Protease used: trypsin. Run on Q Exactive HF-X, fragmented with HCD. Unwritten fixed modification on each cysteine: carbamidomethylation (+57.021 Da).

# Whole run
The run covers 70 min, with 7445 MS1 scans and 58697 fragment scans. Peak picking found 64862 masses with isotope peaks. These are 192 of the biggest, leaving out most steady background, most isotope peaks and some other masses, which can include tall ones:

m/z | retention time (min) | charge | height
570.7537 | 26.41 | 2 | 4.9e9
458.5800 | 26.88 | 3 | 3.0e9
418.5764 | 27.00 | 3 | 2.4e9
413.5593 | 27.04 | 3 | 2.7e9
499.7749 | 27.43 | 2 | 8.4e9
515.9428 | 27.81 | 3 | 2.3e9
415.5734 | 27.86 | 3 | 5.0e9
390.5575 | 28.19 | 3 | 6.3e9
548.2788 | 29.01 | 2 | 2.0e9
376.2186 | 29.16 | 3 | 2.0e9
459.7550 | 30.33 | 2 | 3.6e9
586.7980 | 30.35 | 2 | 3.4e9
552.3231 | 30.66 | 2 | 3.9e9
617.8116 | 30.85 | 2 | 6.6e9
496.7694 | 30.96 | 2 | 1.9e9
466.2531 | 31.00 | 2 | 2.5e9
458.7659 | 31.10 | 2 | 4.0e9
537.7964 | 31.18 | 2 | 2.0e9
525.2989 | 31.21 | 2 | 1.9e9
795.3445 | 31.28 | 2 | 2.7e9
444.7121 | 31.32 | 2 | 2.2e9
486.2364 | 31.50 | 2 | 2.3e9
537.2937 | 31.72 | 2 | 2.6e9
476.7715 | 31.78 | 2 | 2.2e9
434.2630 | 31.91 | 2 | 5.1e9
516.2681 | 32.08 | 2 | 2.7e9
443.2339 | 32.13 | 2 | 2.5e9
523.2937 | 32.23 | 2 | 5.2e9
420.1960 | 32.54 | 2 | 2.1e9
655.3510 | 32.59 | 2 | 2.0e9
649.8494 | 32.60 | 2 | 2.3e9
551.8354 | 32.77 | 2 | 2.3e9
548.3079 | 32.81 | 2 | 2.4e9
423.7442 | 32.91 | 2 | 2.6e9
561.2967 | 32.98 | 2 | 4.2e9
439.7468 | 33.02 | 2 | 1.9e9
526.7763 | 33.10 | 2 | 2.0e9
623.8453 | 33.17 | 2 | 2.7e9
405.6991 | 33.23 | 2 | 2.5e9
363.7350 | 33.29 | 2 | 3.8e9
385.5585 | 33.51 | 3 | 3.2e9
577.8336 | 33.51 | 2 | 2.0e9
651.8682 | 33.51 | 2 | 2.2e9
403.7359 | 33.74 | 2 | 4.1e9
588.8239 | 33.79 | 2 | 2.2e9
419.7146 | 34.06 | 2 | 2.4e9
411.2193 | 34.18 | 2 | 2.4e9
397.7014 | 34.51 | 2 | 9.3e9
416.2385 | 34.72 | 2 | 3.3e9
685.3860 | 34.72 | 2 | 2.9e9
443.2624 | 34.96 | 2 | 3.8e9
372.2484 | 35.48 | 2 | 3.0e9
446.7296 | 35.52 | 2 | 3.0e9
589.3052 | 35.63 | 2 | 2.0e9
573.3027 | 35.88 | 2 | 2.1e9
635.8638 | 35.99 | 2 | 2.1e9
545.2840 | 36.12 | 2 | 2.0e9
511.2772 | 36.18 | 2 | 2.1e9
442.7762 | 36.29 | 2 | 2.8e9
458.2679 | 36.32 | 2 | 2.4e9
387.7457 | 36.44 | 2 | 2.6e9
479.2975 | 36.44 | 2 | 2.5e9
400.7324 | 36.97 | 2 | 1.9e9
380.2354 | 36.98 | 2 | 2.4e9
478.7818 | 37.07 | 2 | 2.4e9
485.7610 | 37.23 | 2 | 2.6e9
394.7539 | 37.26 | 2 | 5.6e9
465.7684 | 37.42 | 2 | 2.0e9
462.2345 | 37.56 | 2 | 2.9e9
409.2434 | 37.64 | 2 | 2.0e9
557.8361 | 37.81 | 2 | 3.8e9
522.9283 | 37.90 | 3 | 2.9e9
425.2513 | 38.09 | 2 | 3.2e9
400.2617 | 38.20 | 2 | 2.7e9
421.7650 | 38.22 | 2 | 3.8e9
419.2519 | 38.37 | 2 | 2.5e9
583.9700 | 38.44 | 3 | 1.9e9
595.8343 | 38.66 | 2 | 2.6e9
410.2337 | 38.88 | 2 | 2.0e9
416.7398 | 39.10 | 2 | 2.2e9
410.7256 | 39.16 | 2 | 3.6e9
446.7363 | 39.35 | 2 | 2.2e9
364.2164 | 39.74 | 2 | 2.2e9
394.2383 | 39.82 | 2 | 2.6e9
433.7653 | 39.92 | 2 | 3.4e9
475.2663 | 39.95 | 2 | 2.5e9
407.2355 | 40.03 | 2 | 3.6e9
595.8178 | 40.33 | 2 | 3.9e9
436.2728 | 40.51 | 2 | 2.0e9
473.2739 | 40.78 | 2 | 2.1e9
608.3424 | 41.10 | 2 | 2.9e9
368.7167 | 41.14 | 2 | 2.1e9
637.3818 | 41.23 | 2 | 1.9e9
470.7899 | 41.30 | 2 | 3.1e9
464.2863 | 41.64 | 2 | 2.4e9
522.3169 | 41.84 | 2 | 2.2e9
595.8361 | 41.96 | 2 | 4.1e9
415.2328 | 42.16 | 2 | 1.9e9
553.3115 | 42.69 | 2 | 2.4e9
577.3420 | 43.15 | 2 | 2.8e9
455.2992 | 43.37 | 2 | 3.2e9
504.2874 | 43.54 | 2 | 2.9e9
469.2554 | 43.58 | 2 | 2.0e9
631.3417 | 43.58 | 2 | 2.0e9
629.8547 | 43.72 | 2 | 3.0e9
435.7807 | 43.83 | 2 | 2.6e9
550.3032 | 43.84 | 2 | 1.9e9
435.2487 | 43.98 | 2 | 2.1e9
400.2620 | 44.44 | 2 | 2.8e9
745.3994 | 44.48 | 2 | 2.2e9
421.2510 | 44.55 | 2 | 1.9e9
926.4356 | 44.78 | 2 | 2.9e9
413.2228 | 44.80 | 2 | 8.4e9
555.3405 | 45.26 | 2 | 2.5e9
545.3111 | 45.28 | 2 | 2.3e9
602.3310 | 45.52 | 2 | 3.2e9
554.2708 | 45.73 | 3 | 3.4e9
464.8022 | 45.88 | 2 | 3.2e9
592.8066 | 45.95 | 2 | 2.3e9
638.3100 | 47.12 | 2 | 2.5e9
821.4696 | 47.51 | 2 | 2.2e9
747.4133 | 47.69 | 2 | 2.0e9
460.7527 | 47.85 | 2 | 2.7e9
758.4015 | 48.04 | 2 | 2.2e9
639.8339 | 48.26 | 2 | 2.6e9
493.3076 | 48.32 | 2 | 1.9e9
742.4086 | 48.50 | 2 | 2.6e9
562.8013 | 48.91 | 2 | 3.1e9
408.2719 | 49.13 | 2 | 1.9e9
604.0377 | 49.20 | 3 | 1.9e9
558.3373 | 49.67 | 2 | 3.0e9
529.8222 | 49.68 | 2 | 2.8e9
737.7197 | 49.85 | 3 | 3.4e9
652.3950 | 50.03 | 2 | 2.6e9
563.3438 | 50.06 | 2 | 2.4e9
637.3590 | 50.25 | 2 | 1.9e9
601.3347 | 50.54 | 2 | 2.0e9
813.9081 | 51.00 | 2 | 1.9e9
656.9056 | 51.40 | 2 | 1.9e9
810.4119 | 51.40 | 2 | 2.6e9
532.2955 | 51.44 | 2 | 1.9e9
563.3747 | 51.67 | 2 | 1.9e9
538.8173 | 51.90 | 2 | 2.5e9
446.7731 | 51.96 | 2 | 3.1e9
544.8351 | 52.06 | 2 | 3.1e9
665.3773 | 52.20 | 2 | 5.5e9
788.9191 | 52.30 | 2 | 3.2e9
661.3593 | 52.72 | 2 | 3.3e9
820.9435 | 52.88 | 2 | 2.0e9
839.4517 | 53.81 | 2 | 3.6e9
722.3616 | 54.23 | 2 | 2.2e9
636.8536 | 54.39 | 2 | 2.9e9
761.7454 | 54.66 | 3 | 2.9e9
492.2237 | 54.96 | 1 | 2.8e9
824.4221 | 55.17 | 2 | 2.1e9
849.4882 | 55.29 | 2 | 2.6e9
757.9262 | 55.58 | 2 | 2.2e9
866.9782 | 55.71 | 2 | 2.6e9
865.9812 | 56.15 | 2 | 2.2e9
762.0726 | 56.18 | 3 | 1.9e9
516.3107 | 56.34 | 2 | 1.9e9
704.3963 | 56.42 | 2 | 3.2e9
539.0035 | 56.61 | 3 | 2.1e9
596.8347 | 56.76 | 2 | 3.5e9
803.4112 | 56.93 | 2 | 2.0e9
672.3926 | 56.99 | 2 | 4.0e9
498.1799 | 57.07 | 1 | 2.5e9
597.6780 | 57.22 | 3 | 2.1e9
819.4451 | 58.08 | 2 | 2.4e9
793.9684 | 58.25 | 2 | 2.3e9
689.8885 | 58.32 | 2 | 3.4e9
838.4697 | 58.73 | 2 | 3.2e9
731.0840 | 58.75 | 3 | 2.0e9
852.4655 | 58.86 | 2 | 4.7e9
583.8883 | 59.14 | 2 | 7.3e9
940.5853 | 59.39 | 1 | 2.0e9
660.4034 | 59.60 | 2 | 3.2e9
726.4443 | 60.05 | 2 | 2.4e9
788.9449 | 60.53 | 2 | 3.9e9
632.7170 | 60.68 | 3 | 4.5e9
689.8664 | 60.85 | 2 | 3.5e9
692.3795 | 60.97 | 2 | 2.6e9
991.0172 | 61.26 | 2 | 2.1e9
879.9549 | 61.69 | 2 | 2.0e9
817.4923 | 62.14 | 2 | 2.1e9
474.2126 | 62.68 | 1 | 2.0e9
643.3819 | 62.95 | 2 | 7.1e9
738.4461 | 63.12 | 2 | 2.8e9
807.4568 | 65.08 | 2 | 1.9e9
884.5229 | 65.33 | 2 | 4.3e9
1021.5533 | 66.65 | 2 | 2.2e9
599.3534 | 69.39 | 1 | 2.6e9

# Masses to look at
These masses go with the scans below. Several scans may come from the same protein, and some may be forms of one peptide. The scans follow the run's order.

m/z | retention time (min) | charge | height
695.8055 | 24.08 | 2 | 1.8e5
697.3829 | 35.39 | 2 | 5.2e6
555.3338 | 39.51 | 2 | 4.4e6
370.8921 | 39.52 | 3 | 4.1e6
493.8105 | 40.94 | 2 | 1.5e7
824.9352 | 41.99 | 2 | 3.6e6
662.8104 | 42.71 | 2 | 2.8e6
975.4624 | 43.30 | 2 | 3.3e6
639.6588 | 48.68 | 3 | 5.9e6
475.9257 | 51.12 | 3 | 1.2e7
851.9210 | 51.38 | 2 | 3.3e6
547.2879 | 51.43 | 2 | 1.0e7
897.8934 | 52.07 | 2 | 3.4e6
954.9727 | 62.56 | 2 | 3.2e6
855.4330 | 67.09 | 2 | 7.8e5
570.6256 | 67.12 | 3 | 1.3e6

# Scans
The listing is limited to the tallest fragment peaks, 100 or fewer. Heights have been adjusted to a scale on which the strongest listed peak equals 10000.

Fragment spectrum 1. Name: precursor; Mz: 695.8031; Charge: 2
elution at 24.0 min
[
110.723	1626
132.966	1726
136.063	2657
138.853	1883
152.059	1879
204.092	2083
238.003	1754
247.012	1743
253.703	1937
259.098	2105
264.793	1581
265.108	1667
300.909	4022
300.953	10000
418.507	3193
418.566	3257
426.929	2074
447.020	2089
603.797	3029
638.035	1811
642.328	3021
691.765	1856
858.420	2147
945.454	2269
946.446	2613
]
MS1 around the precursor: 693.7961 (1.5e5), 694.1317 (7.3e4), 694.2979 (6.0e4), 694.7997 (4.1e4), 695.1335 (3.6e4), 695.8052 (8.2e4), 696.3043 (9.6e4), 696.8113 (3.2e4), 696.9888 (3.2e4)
Best hit: no peptide assigned

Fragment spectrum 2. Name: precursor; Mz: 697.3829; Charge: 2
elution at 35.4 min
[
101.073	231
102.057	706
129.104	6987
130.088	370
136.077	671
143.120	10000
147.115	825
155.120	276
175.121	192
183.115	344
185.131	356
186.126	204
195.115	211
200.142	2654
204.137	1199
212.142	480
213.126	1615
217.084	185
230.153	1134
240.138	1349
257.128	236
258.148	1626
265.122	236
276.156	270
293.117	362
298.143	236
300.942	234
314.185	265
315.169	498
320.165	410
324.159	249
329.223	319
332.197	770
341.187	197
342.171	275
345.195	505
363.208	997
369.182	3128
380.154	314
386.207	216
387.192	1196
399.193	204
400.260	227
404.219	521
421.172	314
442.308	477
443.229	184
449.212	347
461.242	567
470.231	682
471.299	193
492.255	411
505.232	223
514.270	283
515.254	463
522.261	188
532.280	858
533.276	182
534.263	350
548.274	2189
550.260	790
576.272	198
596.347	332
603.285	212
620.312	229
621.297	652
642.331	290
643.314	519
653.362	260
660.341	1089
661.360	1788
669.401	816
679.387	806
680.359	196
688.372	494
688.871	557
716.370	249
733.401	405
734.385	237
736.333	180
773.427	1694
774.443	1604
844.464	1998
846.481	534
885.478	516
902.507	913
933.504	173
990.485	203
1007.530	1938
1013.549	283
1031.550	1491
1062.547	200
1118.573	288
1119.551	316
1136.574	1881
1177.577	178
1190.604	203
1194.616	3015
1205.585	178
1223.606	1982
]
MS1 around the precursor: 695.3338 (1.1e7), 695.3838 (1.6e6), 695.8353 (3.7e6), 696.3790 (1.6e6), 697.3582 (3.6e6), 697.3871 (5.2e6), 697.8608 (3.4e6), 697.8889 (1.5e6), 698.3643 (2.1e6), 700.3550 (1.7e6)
Best hit: AKYEQLLSEQGK
Confidence: 0.99
Identified fragments: 101.073: imm(Q), 102.057: imm(E), 129.104: y1-H2O, 130.088: y1-NH3, 136.077: imm(Y), 147.115: y1, 183.115: b2-NH3, 186.126: y2-H2O, 200.142: b2, 204.137: y2, 314.185: y3-H2O, 315.169: y3-NH3, 332.197: y3, 345.195: b3-H2O, 363.208: b3, 443.229: y4-H2O, 461.242: y4, 492.255: b4, 534.263: internal YEQL, 548.274: y5, 603.285: b5-NH3, 620.312: b5, 661.360: y6, 688.372: precursor-H2O++, 688.871: precursor-NH3++, 716.370: b6-NH3, 733.401: b6, 774.443: y7, 846.481: b7, 885.478: y8-NH3, 902.507: y8, 1013.549: y9-H2O, 1031.550: y9, 1194.616: y10

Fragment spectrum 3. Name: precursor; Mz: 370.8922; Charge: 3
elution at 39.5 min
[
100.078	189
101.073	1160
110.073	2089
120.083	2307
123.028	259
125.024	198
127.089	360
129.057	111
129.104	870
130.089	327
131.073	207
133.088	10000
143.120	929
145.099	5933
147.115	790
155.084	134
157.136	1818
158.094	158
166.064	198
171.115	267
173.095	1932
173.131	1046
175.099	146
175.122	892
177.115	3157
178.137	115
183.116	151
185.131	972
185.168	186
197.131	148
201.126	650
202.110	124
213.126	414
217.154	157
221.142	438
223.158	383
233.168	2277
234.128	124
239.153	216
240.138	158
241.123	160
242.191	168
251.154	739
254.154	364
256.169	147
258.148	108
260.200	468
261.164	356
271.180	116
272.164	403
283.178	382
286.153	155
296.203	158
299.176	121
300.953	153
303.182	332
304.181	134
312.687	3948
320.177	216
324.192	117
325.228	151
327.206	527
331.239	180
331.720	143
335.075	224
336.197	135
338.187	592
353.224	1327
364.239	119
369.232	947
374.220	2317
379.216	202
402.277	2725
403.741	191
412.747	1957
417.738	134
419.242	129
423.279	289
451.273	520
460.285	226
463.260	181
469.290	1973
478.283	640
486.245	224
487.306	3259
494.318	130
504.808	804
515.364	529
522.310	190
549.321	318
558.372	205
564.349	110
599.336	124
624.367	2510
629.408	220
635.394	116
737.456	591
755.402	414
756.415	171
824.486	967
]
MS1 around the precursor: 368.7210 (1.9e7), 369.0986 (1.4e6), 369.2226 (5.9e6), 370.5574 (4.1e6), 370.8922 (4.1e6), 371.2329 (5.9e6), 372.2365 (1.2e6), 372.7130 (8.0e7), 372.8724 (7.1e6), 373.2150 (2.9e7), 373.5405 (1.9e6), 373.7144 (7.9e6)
Best hit: TALSLHLAQR isolated at M+1
Confidence: 0.99
Identified fragments: 101.073: imm(Q), 110.073: imm(H), 145.099: a2, 155.084: b2-H2O, 157.136: internal AL-CO, 158.094: y1-NH3, 173.095: b2, 173.131: internal LS-CO, 175.122: y1, 183.116: internal LS-H2O, 185.131: internal AL, 201.126: internal LS, 223.158: internal LH-CO, 251.154: internal LH, 254.154: internal ALS-H2O, 272.164: internal ALS, 286.153: y2-NH3, 303.182: y2, 312.687: y5++, 320.177: internal SLH-H2O, 338.187: internal SLH, 364.239: internal LHL, 369.232: y6++, 374.220: y3, 403.741: y7-H2O++, 412.747: y7++, 451.273: internal LSLH, 460.285: y8-H2O++, 469.290: y8++, 487.306: y4, 504.808: y9++, 624.367: y5, 737.456: y6, 824.486: y7

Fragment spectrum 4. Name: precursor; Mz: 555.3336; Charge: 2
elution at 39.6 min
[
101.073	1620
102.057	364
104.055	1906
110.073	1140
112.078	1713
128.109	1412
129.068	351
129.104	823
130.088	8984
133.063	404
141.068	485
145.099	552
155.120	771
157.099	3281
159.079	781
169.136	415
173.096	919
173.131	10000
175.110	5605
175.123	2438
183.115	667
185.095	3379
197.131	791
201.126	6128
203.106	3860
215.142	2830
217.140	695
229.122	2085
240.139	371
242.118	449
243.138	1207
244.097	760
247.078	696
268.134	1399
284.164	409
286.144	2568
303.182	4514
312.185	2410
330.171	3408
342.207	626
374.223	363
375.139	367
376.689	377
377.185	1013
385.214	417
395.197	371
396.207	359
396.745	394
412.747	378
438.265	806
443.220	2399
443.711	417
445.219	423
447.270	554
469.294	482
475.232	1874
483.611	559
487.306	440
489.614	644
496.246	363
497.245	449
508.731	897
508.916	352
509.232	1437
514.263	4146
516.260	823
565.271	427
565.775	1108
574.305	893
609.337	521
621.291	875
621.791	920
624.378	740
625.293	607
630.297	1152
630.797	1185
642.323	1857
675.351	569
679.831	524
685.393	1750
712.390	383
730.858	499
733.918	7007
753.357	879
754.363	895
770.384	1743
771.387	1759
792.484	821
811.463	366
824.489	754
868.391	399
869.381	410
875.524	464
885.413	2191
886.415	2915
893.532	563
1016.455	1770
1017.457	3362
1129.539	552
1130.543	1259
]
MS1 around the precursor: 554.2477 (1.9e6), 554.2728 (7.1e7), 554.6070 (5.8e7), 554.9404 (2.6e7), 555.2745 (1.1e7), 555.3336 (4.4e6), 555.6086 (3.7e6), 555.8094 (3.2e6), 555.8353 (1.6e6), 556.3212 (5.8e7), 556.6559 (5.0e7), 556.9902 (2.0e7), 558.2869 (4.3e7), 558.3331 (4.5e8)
Best hit: TALSLHLAQR
Confidence: 0.80
Identified fragments: 101.073: imm(Q), 110.073: imm(H), 145.099: a2, 173.096: b2, 175.123: y1, 303.182: y2, 312.185: b6++, 374.223: y3, 412.747: y7++, 469.294: y8++, 487.306: y4, 824.489: y7
Probable second peptide in the scan: TTTVEIMDQQAMHR, 3+, precursor 554.27. Ions: 203.106: b2, 514.263: y4, 642.323: y5, 770.384: y6, 885.413: y7, 1016.455: y8, 1129.539: y9

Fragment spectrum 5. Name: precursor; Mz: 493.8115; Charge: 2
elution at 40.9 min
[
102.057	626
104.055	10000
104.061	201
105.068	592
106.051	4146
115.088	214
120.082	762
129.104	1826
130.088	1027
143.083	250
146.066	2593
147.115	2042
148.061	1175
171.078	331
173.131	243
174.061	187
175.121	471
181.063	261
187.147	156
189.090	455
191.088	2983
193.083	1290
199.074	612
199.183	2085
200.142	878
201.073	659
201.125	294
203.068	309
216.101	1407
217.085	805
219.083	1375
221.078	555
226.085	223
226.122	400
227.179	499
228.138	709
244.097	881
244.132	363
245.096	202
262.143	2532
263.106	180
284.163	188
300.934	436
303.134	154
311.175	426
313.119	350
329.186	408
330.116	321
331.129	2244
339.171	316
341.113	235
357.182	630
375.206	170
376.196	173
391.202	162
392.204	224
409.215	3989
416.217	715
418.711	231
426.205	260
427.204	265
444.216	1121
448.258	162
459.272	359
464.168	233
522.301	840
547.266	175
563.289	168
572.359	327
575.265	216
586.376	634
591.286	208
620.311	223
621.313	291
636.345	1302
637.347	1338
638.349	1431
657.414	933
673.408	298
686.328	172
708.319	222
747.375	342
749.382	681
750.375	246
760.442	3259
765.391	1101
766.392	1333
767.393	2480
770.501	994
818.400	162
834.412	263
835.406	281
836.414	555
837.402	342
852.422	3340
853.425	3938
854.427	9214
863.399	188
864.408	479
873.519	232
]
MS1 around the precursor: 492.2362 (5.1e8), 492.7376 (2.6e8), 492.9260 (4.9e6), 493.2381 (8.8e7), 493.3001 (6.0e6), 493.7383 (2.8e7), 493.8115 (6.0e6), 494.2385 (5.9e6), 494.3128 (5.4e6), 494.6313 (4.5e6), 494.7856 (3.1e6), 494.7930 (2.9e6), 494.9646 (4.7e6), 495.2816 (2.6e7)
Best hit: IISTLANVR
Confidence: 0.75
Identified fragments: 175.121: y1, 199.183: a2, 227.179: b2, 459.272: y4, 572.359: y5, 673.408: y6, 760.442: y7, 873.519: y8
Probable second peptide in the scan: MSENIFDK, 2+, precursor 492.24. Ions: 147.115: y1, 219.083: b2, 262.143: y2, 409.215: y3, 522.301: y4, 636.345: y5, 765.391: y6, 852.422: y7

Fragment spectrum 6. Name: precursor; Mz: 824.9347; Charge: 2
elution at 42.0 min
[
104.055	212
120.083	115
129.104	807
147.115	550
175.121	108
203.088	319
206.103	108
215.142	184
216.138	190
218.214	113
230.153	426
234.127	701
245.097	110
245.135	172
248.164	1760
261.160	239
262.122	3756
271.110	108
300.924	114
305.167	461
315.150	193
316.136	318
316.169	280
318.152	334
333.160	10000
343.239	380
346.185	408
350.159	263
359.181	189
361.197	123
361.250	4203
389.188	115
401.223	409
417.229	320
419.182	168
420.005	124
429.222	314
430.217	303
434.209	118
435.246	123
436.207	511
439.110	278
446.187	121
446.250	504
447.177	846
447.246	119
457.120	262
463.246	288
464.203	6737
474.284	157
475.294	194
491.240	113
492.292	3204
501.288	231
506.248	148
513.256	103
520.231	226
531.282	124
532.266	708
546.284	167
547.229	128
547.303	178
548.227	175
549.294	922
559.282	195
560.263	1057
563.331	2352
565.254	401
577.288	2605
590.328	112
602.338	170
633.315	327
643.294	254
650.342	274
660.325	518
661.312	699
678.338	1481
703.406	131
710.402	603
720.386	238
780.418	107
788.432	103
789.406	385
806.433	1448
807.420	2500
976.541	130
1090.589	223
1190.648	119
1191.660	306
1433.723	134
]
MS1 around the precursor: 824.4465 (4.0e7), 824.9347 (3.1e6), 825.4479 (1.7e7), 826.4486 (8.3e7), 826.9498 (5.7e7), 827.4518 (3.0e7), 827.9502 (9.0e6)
Best hit: SKDDINSSVIDTLNK
Confidence: 0.90
Identified fragments: 129.104: y1-H2O, 147.115: y1, 216.138: b2, 261.160: y2, 446.187: b4, 475.294: y4, 531.282: a5, 559.282: b5, 590.328: y5, 602.338: y11++, 703.406: y6, 976.541: y9, 1090.589: y10, 1433.723: y13

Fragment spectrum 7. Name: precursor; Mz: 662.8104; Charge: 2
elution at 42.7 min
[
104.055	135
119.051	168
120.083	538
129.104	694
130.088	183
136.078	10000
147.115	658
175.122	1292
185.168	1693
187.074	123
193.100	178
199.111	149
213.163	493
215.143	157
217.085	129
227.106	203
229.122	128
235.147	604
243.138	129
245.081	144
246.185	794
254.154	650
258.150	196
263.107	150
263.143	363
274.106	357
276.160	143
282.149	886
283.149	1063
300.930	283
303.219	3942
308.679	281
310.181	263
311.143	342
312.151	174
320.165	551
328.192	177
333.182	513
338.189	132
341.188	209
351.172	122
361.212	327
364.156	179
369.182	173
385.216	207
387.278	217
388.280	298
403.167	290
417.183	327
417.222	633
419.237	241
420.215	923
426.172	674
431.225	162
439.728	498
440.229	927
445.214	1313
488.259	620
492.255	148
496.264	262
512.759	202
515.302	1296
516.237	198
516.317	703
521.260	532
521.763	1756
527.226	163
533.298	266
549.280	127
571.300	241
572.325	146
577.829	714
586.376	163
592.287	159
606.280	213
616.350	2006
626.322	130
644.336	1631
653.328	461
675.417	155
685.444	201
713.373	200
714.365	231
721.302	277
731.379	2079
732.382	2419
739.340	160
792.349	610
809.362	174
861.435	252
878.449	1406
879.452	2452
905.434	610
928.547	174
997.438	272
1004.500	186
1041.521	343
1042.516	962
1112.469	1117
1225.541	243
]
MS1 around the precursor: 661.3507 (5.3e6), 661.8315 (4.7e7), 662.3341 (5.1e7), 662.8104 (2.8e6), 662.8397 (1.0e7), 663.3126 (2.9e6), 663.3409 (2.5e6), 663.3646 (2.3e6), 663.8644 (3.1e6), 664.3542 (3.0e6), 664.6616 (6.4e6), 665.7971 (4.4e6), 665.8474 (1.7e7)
Best hit: VLDEENEWYK
Confidence: 0.90
Identified fragments: 129.104: y1-H2O, 130.088: y1-NH3, 136.078: imm(Y), 147.115: y1, 185.168: a2, 213.163: b2, 310.181: y2, 328.192: b3, 496.264: y3, 997.438: y7, 1112.469: y8
Probable second peptide in the scan: GVYVLADSGEGEK, 2+, precursor 662.34. Ions: 276.160: y2, 320.165: b3, 333.182: y3, 419.237: b4, 606.280: y6, 792.349: y8, 905.434: y9, 1004.500: y10

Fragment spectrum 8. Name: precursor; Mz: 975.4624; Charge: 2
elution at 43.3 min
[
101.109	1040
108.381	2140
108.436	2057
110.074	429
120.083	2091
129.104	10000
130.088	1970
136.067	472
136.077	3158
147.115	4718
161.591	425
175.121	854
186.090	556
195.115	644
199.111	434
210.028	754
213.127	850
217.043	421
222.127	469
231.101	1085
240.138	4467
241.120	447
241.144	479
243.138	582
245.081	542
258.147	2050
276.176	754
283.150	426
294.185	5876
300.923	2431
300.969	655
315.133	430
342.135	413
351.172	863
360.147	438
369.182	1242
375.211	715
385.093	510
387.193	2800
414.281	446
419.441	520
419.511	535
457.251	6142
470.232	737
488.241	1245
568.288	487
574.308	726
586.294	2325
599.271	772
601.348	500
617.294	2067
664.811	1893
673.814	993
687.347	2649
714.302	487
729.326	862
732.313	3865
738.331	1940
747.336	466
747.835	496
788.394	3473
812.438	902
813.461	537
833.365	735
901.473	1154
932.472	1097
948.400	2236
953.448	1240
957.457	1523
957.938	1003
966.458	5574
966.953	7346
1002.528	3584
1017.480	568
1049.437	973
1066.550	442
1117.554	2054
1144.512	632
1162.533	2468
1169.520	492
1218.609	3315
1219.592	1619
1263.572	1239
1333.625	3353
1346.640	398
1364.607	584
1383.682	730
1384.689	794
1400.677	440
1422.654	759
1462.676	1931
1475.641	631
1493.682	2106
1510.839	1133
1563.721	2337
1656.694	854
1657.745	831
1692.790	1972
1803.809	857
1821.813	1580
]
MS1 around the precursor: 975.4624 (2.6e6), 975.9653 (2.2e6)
Best hit: KEETEDTDTLTTEYFK
Confidence: 0.99
Identified fragments: 101.109: a1, 120.083: imm(F), 129.104: y1-H2O, 130.088: y1-NH3, 136.077: imm(Y), 147.115: y1, 231.101: internal ET, 240.138: b2-H2O, 241.120: b2-NH3, 245.081: internal ED, 258.147: b2, 276.176: y2-H2O, 294.185: y2, 342.135: internal EET-H2O, 360.147: internal EET, 369.182: b3-H2O, 387.193: b3, 457.251: y3, 470.232: b4-H2O, 488.241: b4, 568.288: y4-H2O, 586.294: y4, 599.271: b5-H2O, 617.294: b5, 673.814: b12-H2O++, 687.347: y5, 714.302: b6-H2O, 732.313: b6, 738.331: b13-H2O++, 747.336: b13++, 747.835: b13++ isotope, 788.394: y6, 833.365: b7, 901.473: y7, 948.400: b8, 966.458: precursor-H2O++, 966.953: precursor-NH3++, 1002.528: y8, 1049.437: b9, 1117.554: y9, 1144.512: b10-H2O, 1162.533: b10, 1218.609: y10, 1263.572: b11, 1333.625: y11, 1364.607: b12, 1462.676: y12, 1475.641: b13-H2O, 1493.682: b13, 1563.721: y13, 1692.790: y14, 1803.809: b15, 1821.813: y15

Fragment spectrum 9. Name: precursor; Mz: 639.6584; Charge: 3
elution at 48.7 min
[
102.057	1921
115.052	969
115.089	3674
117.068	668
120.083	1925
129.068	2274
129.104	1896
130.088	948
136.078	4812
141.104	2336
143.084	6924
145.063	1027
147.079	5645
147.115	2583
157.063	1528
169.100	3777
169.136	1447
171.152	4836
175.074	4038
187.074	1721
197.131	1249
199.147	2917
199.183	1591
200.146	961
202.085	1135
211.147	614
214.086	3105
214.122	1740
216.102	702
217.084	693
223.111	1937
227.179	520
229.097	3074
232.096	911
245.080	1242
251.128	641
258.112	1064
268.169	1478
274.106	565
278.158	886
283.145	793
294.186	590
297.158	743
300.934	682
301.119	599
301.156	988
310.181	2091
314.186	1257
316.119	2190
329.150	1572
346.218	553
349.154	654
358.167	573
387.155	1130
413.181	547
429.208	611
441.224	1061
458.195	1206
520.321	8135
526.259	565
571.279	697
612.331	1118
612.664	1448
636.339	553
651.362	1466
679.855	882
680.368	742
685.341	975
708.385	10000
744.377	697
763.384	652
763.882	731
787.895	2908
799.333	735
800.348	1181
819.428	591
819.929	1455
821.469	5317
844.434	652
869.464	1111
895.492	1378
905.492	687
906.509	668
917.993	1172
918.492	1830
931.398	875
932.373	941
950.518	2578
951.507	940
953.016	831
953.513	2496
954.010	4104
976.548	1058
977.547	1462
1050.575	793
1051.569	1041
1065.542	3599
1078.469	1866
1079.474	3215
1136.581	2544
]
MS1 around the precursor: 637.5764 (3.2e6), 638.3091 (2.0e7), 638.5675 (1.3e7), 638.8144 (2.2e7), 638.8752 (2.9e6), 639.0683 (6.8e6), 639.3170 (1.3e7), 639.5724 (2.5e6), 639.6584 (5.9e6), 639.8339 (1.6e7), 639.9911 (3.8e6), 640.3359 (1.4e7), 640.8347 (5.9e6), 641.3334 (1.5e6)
Best hit: GGNISEGYDKPIMIYMK isolated at M+1
Confidence: 0.90
Identified fragments: 102.057: imm(E), 115.052: b2, 129.104: y1-H2O, 130.088: y1-NH3, 136.078: imm(Y), 147.115: y1, 229.097: b3, 278.158: y2, 441.224: y3, 679.855: y11++, 744.377: y12++, 787.895: y13++, 844.434: y14++, 895.492: y7

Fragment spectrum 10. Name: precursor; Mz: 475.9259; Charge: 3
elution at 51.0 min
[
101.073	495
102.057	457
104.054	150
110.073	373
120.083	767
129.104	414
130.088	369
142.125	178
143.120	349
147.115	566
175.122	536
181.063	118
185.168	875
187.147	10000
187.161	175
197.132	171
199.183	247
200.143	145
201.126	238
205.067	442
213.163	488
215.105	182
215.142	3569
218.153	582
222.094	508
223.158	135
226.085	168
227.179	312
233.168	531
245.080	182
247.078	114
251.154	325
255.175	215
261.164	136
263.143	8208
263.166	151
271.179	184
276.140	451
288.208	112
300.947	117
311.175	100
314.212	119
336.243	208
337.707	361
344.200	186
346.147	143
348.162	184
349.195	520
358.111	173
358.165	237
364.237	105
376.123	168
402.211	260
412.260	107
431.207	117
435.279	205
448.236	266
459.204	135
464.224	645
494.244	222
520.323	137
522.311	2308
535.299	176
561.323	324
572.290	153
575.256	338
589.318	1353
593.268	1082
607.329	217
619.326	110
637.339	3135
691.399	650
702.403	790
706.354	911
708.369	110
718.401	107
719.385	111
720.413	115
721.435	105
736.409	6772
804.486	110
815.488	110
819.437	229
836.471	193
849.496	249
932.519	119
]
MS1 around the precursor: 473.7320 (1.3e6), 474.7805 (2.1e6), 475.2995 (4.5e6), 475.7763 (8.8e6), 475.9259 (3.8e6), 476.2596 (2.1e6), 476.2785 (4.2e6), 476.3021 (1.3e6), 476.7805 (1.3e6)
Best hit: ENIHIILEDMAK
Confidence: 0.99
Identified fragments: 102.057: a1, 104.054: imm(M), 110.073: imm(H), 129.104: y1-H2O, 130.088: y1-NH3, 147.115: y1, 200.143: y2-H2O, 201.126: y2-NH3, 218.153: y2, 226.085: b2-H2O, 349.195: y3, 464.224: y4, 494.244: b4, 535.299: y9++, 575.256: y5-H2O, 589.318: b5-H2O, 593.268: y5, 607.329: b5, 702.403: b6-H2O, 706.354: y6, 720.413: b6, 815.488: b7-H2O, 819.437: y7, 932.519: y8

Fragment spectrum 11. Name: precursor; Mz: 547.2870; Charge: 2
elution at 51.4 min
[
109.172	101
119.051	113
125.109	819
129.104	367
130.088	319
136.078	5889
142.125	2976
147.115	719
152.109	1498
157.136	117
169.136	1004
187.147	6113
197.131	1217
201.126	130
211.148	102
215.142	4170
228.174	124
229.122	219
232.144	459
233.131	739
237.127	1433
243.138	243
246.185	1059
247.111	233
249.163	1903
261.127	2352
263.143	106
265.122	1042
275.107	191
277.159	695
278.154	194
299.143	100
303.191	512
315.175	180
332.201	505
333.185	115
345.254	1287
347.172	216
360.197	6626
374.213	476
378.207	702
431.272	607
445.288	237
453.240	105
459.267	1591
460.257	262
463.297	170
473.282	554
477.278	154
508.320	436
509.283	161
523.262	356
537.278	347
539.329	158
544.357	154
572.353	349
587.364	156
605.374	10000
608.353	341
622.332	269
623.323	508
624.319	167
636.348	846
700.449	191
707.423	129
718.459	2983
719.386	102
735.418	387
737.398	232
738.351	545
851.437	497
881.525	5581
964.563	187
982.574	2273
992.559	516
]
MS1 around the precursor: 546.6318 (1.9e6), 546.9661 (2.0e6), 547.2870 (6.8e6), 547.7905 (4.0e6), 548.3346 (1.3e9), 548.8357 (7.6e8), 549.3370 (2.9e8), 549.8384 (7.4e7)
Best hit: EILDYLDGR
Confidence: 0.99
Identified fragments: 136.078: imm(Y), 215.142: a2, 232.144: y2, 243.138: b2, 347.172: y3, 453.240: b4-H2O, 460.257: y4, 623.323: y5, 738.351: y6, 851.437: y7

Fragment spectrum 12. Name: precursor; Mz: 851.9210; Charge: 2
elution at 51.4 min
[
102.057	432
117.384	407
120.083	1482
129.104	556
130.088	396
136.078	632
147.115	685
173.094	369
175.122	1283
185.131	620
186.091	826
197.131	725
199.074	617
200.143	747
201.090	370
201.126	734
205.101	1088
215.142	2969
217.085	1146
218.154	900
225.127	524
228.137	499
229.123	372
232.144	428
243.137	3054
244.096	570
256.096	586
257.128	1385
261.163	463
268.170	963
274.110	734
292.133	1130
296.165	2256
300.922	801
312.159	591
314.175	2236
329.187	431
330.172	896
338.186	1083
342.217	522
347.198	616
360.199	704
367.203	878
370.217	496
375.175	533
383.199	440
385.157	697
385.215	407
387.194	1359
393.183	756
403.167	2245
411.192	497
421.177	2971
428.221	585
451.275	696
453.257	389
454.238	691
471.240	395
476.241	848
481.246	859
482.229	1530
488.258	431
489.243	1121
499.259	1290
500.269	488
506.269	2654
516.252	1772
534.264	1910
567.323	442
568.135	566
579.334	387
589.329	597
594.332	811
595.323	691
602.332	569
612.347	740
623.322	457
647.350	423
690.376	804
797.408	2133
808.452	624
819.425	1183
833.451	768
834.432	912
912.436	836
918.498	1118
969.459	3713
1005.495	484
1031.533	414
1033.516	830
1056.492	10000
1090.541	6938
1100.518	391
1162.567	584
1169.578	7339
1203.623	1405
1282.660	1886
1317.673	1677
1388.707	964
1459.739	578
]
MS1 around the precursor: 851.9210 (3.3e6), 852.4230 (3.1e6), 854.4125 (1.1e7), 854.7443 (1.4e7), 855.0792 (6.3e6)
Best hit: FGSEIISGDSMQIYR
Confidence: 0.99
Identified fragments: 102.057: imm(E), 120.083: imm(F), 136.078: imm(Y), 175.122: y1, 205.101: b2, 256.096: internal GSE-H2O, 274.110: internal GSE, 292.133: b3, 312.159: internal SEI-H2O, 330.172: internal SEI, 338.186: y2, 387.194: internal GSEI, 393.183: a4, 403.167: b4-H2O, 421.177: b4, 451.275: y3, 506.269: a5, 516.252: b5-H2O, 534.264: b5, 579.334: y4, 647.350: b6, 797.408: y6, 912.436: y7, 969.459: y8, 1056.492: y9, 1169.578: y10, 1282.660: y11
Probable second peptide in the scan: ELAANIGDVETLEEAK, 2+, precursor 851.44. Ions: 147.115: y1, 218.154: y2, 243.137: b2, 314.175: b3, 347.198: y3, 385.215: b4, 476.241: y4, 499.259: b5, 589.329: y5, 612.347: b6, 690.376: y6, 819.425: y7, 1033.516: y9, 1090.541: y10, 1203.623: y11, 1317.673: y12, 1388.707: y13, 1459.739: y14

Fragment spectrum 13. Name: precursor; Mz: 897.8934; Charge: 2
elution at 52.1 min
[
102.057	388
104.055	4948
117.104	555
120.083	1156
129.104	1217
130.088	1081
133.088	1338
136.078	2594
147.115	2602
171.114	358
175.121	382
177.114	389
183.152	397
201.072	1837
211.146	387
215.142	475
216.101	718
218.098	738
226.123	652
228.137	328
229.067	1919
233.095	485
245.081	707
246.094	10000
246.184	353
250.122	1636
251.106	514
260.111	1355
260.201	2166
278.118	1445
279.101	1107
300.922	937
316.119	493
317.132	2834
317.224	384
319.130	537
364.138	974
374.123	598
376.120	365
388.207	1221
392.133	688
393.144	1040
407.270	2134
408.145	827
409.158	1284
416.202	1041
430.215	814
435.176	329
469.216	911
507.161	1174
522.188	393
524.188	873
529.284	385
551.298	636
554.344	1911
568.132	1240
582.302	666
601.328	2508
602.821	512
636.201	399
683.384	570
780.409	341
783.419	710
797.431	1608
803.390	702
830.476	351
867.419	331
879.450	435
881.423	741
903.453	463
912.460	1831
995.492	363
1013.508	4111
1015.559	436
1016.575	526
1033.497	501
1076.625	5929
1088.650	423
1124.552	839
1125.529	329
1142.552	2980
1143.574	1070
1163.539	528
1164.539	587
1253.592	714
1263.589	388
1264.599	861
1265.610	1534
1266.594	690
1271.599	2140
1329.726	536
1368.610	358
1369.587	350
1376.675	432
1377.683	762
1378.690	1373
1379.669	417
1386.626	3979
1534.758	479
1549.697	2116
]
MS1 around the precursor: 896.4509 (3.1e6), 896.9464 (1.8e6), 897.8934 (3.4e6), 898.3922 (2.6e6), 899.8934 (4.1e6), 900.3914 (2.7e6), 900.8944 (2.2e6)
Best hit: MNYDEETDNEFFLK
Confidence: 0.99
Identified fragments: 102.057: imm(E), 104.055: imm(M), 120.083: imm(F), 129.104: y1-H2O, 130.088: y1-NH3, 136.078: imm(Y), 147.115: y1, 218.098: a2, 229.067: b2-NH3, 245.081: internal DE, 246.094: b2, 250.122: internal NY-CO, 251.106: internal YD-CO, 260.201: y2, 278.118: internal NY, 279.101: internal YD, 374.123: internal DEE, 392.133: b3-NH3, 393.144: internal NYD, 407.270: y3, 408.145: internal YDE, 409.158: b3, 507.161: b4-NH3, 522.188: internal NYDE, 524.188: b4, 554.344: y4, 636.201: b5-NH3, 683.384: y5, 780.409: y6-NH3, 797.431: y6, 912.460: y7, 995.492: y8-H2O, 1013.508: y8, 1125.529: y9-NH3, 1142.552: y9, 1253.592: y10-H2O, 1271.599: y10, 1368.610: y11-H2O, 1369.587: y11-NH3, 1386.626: y11, 1549.697: y12
Probable second peptide in the scan: VCGVLTEMVSDPEEVK, 2+, precursor 896.44. Ions: 246.184: y2, 260.111: b2, 317.132: b3, 416.202: b4, 601.328: y5, 803.390: y7, 1033.497: y9, 1263.589: y11, 1376.675: y12

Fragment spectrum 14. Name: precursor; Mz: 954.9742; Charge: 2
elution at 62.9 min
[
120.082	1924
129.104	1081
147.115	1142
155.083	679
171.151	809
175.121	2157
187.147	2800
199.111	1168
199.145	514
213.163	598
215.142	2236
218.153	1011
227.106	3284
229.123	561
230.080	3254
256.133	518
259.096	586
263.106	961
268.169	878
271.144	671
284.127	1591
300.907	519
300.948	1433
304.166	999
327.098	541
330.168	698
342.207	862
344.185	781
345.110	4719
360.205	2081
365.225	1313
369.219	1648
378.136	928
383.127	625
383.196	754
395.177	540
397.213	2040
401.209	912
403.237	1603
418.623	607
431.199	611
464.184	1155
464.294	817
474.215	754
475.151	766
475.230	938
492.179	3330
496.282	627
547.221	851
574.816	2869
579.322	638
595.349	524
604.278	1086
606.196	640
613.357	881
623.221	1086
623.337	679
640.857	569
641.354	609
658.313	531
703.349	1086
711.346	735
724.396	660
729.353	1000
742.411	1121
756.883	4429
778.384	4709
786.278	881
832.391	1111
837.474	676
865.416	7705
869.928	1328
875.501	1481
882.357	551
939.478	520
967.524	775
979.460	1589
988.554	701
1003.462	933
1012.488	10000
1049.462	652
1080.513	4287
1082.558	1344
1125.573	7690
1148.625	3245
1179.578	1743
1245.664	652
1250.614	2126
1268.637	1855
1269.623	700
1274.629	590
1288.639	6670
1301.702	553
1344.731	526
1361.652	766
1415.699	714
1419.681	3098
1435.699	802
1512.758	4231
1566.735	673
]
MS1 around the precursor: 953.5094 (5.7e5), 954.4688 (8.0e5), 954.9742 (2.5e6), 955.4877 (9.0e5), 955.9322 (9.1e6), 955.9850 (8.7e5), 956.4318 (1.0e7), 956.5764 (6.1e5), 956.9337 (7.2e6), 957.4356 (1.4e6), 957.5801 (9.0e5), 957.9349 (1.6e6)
Best hit: TLEEGQAVTFEVEDGQR isolated at M+1
Confidence: 0.90
Identified fragments: 120.082: imm(F), 175.121: y1, 187.147: a2, 215.142: b2, 344.185: b3, 360.205: y3, 475.230: y4, 604.278: y5, 658.313: b6, 703.349: y6, 711.346: b7-H2O, 729.353: b7, 832.391: y7, 979.460: y8, 1080.513: y9, 1179.578: y10, 1250.614: y11, 1361.652: y12-NH3, 1415.699: b13-H2O, 1435.699: y13
Probable second peptide in the scan: NDDFMYLFSPYDVER, 2+, precursor 955.93. Ions: 230.080: b2, 304.166: y2, 345.110: b3, 403.237: y3, 492.179: b4, 623.221: b5, 778.384: y6, 865.416: y7, 1012.488: y8, 1125.573: y9, 1288.639: y10, 1419.681: y11

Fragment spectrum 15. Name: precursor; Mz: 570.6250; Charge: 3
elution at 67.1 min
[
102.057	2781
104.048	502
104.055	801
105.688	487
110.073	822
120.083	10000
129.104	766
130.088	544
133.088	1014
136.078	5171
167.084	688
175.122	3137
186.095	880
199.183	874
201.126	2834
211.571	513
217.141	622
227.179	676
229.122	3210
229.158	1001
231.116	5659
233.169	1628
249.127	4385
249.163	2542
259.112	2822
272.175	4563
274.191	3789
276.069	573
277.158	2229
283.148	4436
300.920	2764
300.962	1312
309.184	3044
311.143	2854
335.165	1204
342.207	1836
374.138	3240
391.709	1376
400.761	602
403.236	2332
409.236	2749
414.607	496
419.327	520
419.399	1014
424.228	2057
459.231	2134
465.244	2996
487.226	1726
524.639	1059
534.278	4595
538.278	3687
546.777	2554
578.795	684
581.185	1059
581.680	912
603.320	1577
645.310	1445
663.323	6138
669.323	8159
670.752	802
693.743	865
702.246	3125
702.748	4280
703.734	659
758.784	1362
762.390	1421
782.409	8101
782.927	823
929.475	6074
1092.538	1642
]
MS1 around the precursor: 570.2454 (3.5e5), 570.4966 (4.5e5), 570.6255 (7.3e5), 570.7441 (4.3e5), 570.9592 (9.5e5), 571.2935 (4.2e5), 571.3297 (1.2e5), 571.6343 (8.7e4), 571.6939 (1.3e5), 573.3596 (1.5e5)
Best hit: EFDLLYFLMEHPR
Confidence: 0.99
Identified fragments: 102.057: a1, 104.055: imm(M), 110.073: imm(H), 120.083: imm(F), 136.078: imm(Y), 175.122: y1, 199.183: internal LL-CO, 201.126: internal DL-CO, 227.179: internal LL, 229.122: internal DL, 249.127: a2, 249.163: internal LY-CO, 259.112: b2-H2O, 272.175: y2, 277.158: internal LY, 283.148: internal YF-CO, 311.143: internal YF, 335.165: y5++, 342.207: internal DLL, 374.138: b3-H2O, 391.709: y6++, 409.236: y3, 424.228: internal LYF, 465.244: y7++, 487.226: b4-H2O, 538.278: y4, 546.777: y8++, 603.320: y9++, 669.323: y5, 782.409: y6, 929.475: y7, 1092.538: y8

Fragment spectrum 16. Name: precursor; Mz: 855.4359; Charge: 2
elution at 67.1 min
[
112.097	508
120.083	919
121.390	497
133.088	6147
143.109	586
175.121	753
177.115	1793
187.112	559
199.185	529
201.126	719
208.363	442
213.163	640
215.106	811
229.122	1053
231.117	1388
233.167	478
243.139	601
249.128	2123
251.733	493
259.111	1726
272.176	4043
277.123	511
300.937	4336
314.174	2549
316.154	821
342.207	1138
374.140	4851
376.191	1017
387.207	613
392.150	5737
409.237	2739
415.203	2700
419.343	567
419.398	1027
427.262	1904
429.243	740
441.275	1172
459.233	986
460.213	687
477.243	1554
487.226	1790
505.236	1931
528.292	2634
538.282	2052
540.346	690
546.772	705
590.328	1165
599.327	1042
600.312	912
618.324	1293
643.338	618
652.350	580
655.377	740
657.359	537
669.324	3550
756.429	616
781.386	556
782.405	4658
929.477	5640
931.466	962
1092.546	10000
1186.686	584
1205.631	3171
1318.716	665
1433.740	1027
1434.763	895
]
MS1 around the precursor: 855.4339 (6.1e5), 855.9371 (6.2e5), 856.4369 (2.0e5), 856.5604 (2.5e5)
The same neutral mass as scan 15, in a different charge state and at about the same time. Shared peaks include scan 15's y2, y3, y4, y5, y6, y7, y8 and y8++.
Best hit: EFDLLYFLMEHPR
Confidence: 0.99
Identified fragments: 120.083: imm(F), 175.121: y1, 201.126: internal DL-CO, 229.122: internal DL, 249.128: a2, 259.111: b2-H2O, 272.176: y2, 277.123: b2, 342.207: internal DLL, 374.140: b3-H2O, 376.191: internal FDL, 392.150: b3, 409.237: y3, 477.243: a4, 487.226: b4-H2O, 505.236: b4, 538.282: y4, 546.772: y8++, 590.328: a5, 600.312: b5-H2O, 618.324: b5, 669.324: y5, 781.386: b6, 782.405: y6, 929.477: y7, 1092.546: y8, 1205.631: y9, 1318.716: y10, 1433.740: y11

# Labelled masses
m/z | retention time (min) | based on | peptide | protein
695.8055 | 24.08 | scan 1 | unknown | -
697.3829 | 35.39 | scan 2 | AKYEQLLSEQGK | miaA
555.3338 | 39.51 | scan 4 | TALSLHLAQR (uncertain) | miaA, if the peptide is right
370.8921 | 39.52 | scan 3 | TALSLHLAQR isolated at M+1 | miaA
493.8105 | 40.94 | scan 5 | IISTLANVR (uncertain) | N-acetylmuramoyl-L-alanine amidase (A0A291KEC5), if the peptide is right
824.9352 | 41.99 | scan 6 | SKDDINSSVIDTLNK | N-acetylmuramoyl-L-alanine amidase (A0A291KEC5)
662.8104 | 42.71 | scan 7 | VLDEENEWYK | N-acetylmuramoyl-L-alanine amidase (A0A291KEC5)
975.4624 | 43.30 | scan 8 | KEETEDTDTLTTEYFK | DNA-binding response regulator (A0A1D2LZ62)
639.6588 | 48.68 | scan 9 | GGNISEGYDKPIMIYMK isolated at M+1 | Uncharacterized protein (A0A1D2LTL2)
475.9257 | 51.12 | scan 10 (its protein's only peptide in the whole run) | ENIHIILEDMAK | ywhB (rests on one peptide)
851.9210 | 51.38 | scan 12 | FGSEIISGDSMQIYR | miaA
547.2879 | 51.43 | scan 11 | EILDYLDGR | miaA
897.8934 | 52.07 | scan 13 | MNYDEETDNEFFLK | Uncharacterized protein (A0A1D2LTL2)
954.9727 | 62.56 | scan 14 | TLEEGQAVTFEVEDGQR isolated at M+1 | cspC
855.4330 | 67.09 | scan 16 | EFDLLYFLMEHPR | DNA-binding response regulator (A0A1D2LZ62)
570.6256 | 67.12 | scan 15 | EFDLLYFLMEHPR | DNA-binding response regulator (A0A1D2LZ62)

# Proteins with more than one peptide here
- Scans 2, 3, 11 and 12: 4 peptides of tRNA dimethylallyltransferase (miaA, A0A2X0QGZ7). These scans cover residues 18-42, 125-136 and 242-250 of its 310 residues. Scan 4 may belong here too.
- Scans 6 and 7: 2 peptides of N-acetylmuramoyl-L-alanine amidase (CNY62_01995, A0A291KEC5). These scans cover residues 70-79 and 119-133 of its 429 residues. Scan 5 may belong here too.
- Scans 8, 15 and 16: 2 peptides of DNA-binding response regulator (CNY62_10000, A0A1D2LZ62). These scans cover residues 126-141 and 163-175 of its 232 residues.
- Scans 9 and 13: 2 peptides of Uncharacterized protein (CNY62_01830, A0A1D2LTL2). These scans cover residues 102-115 and 142-158 of its 163 residues.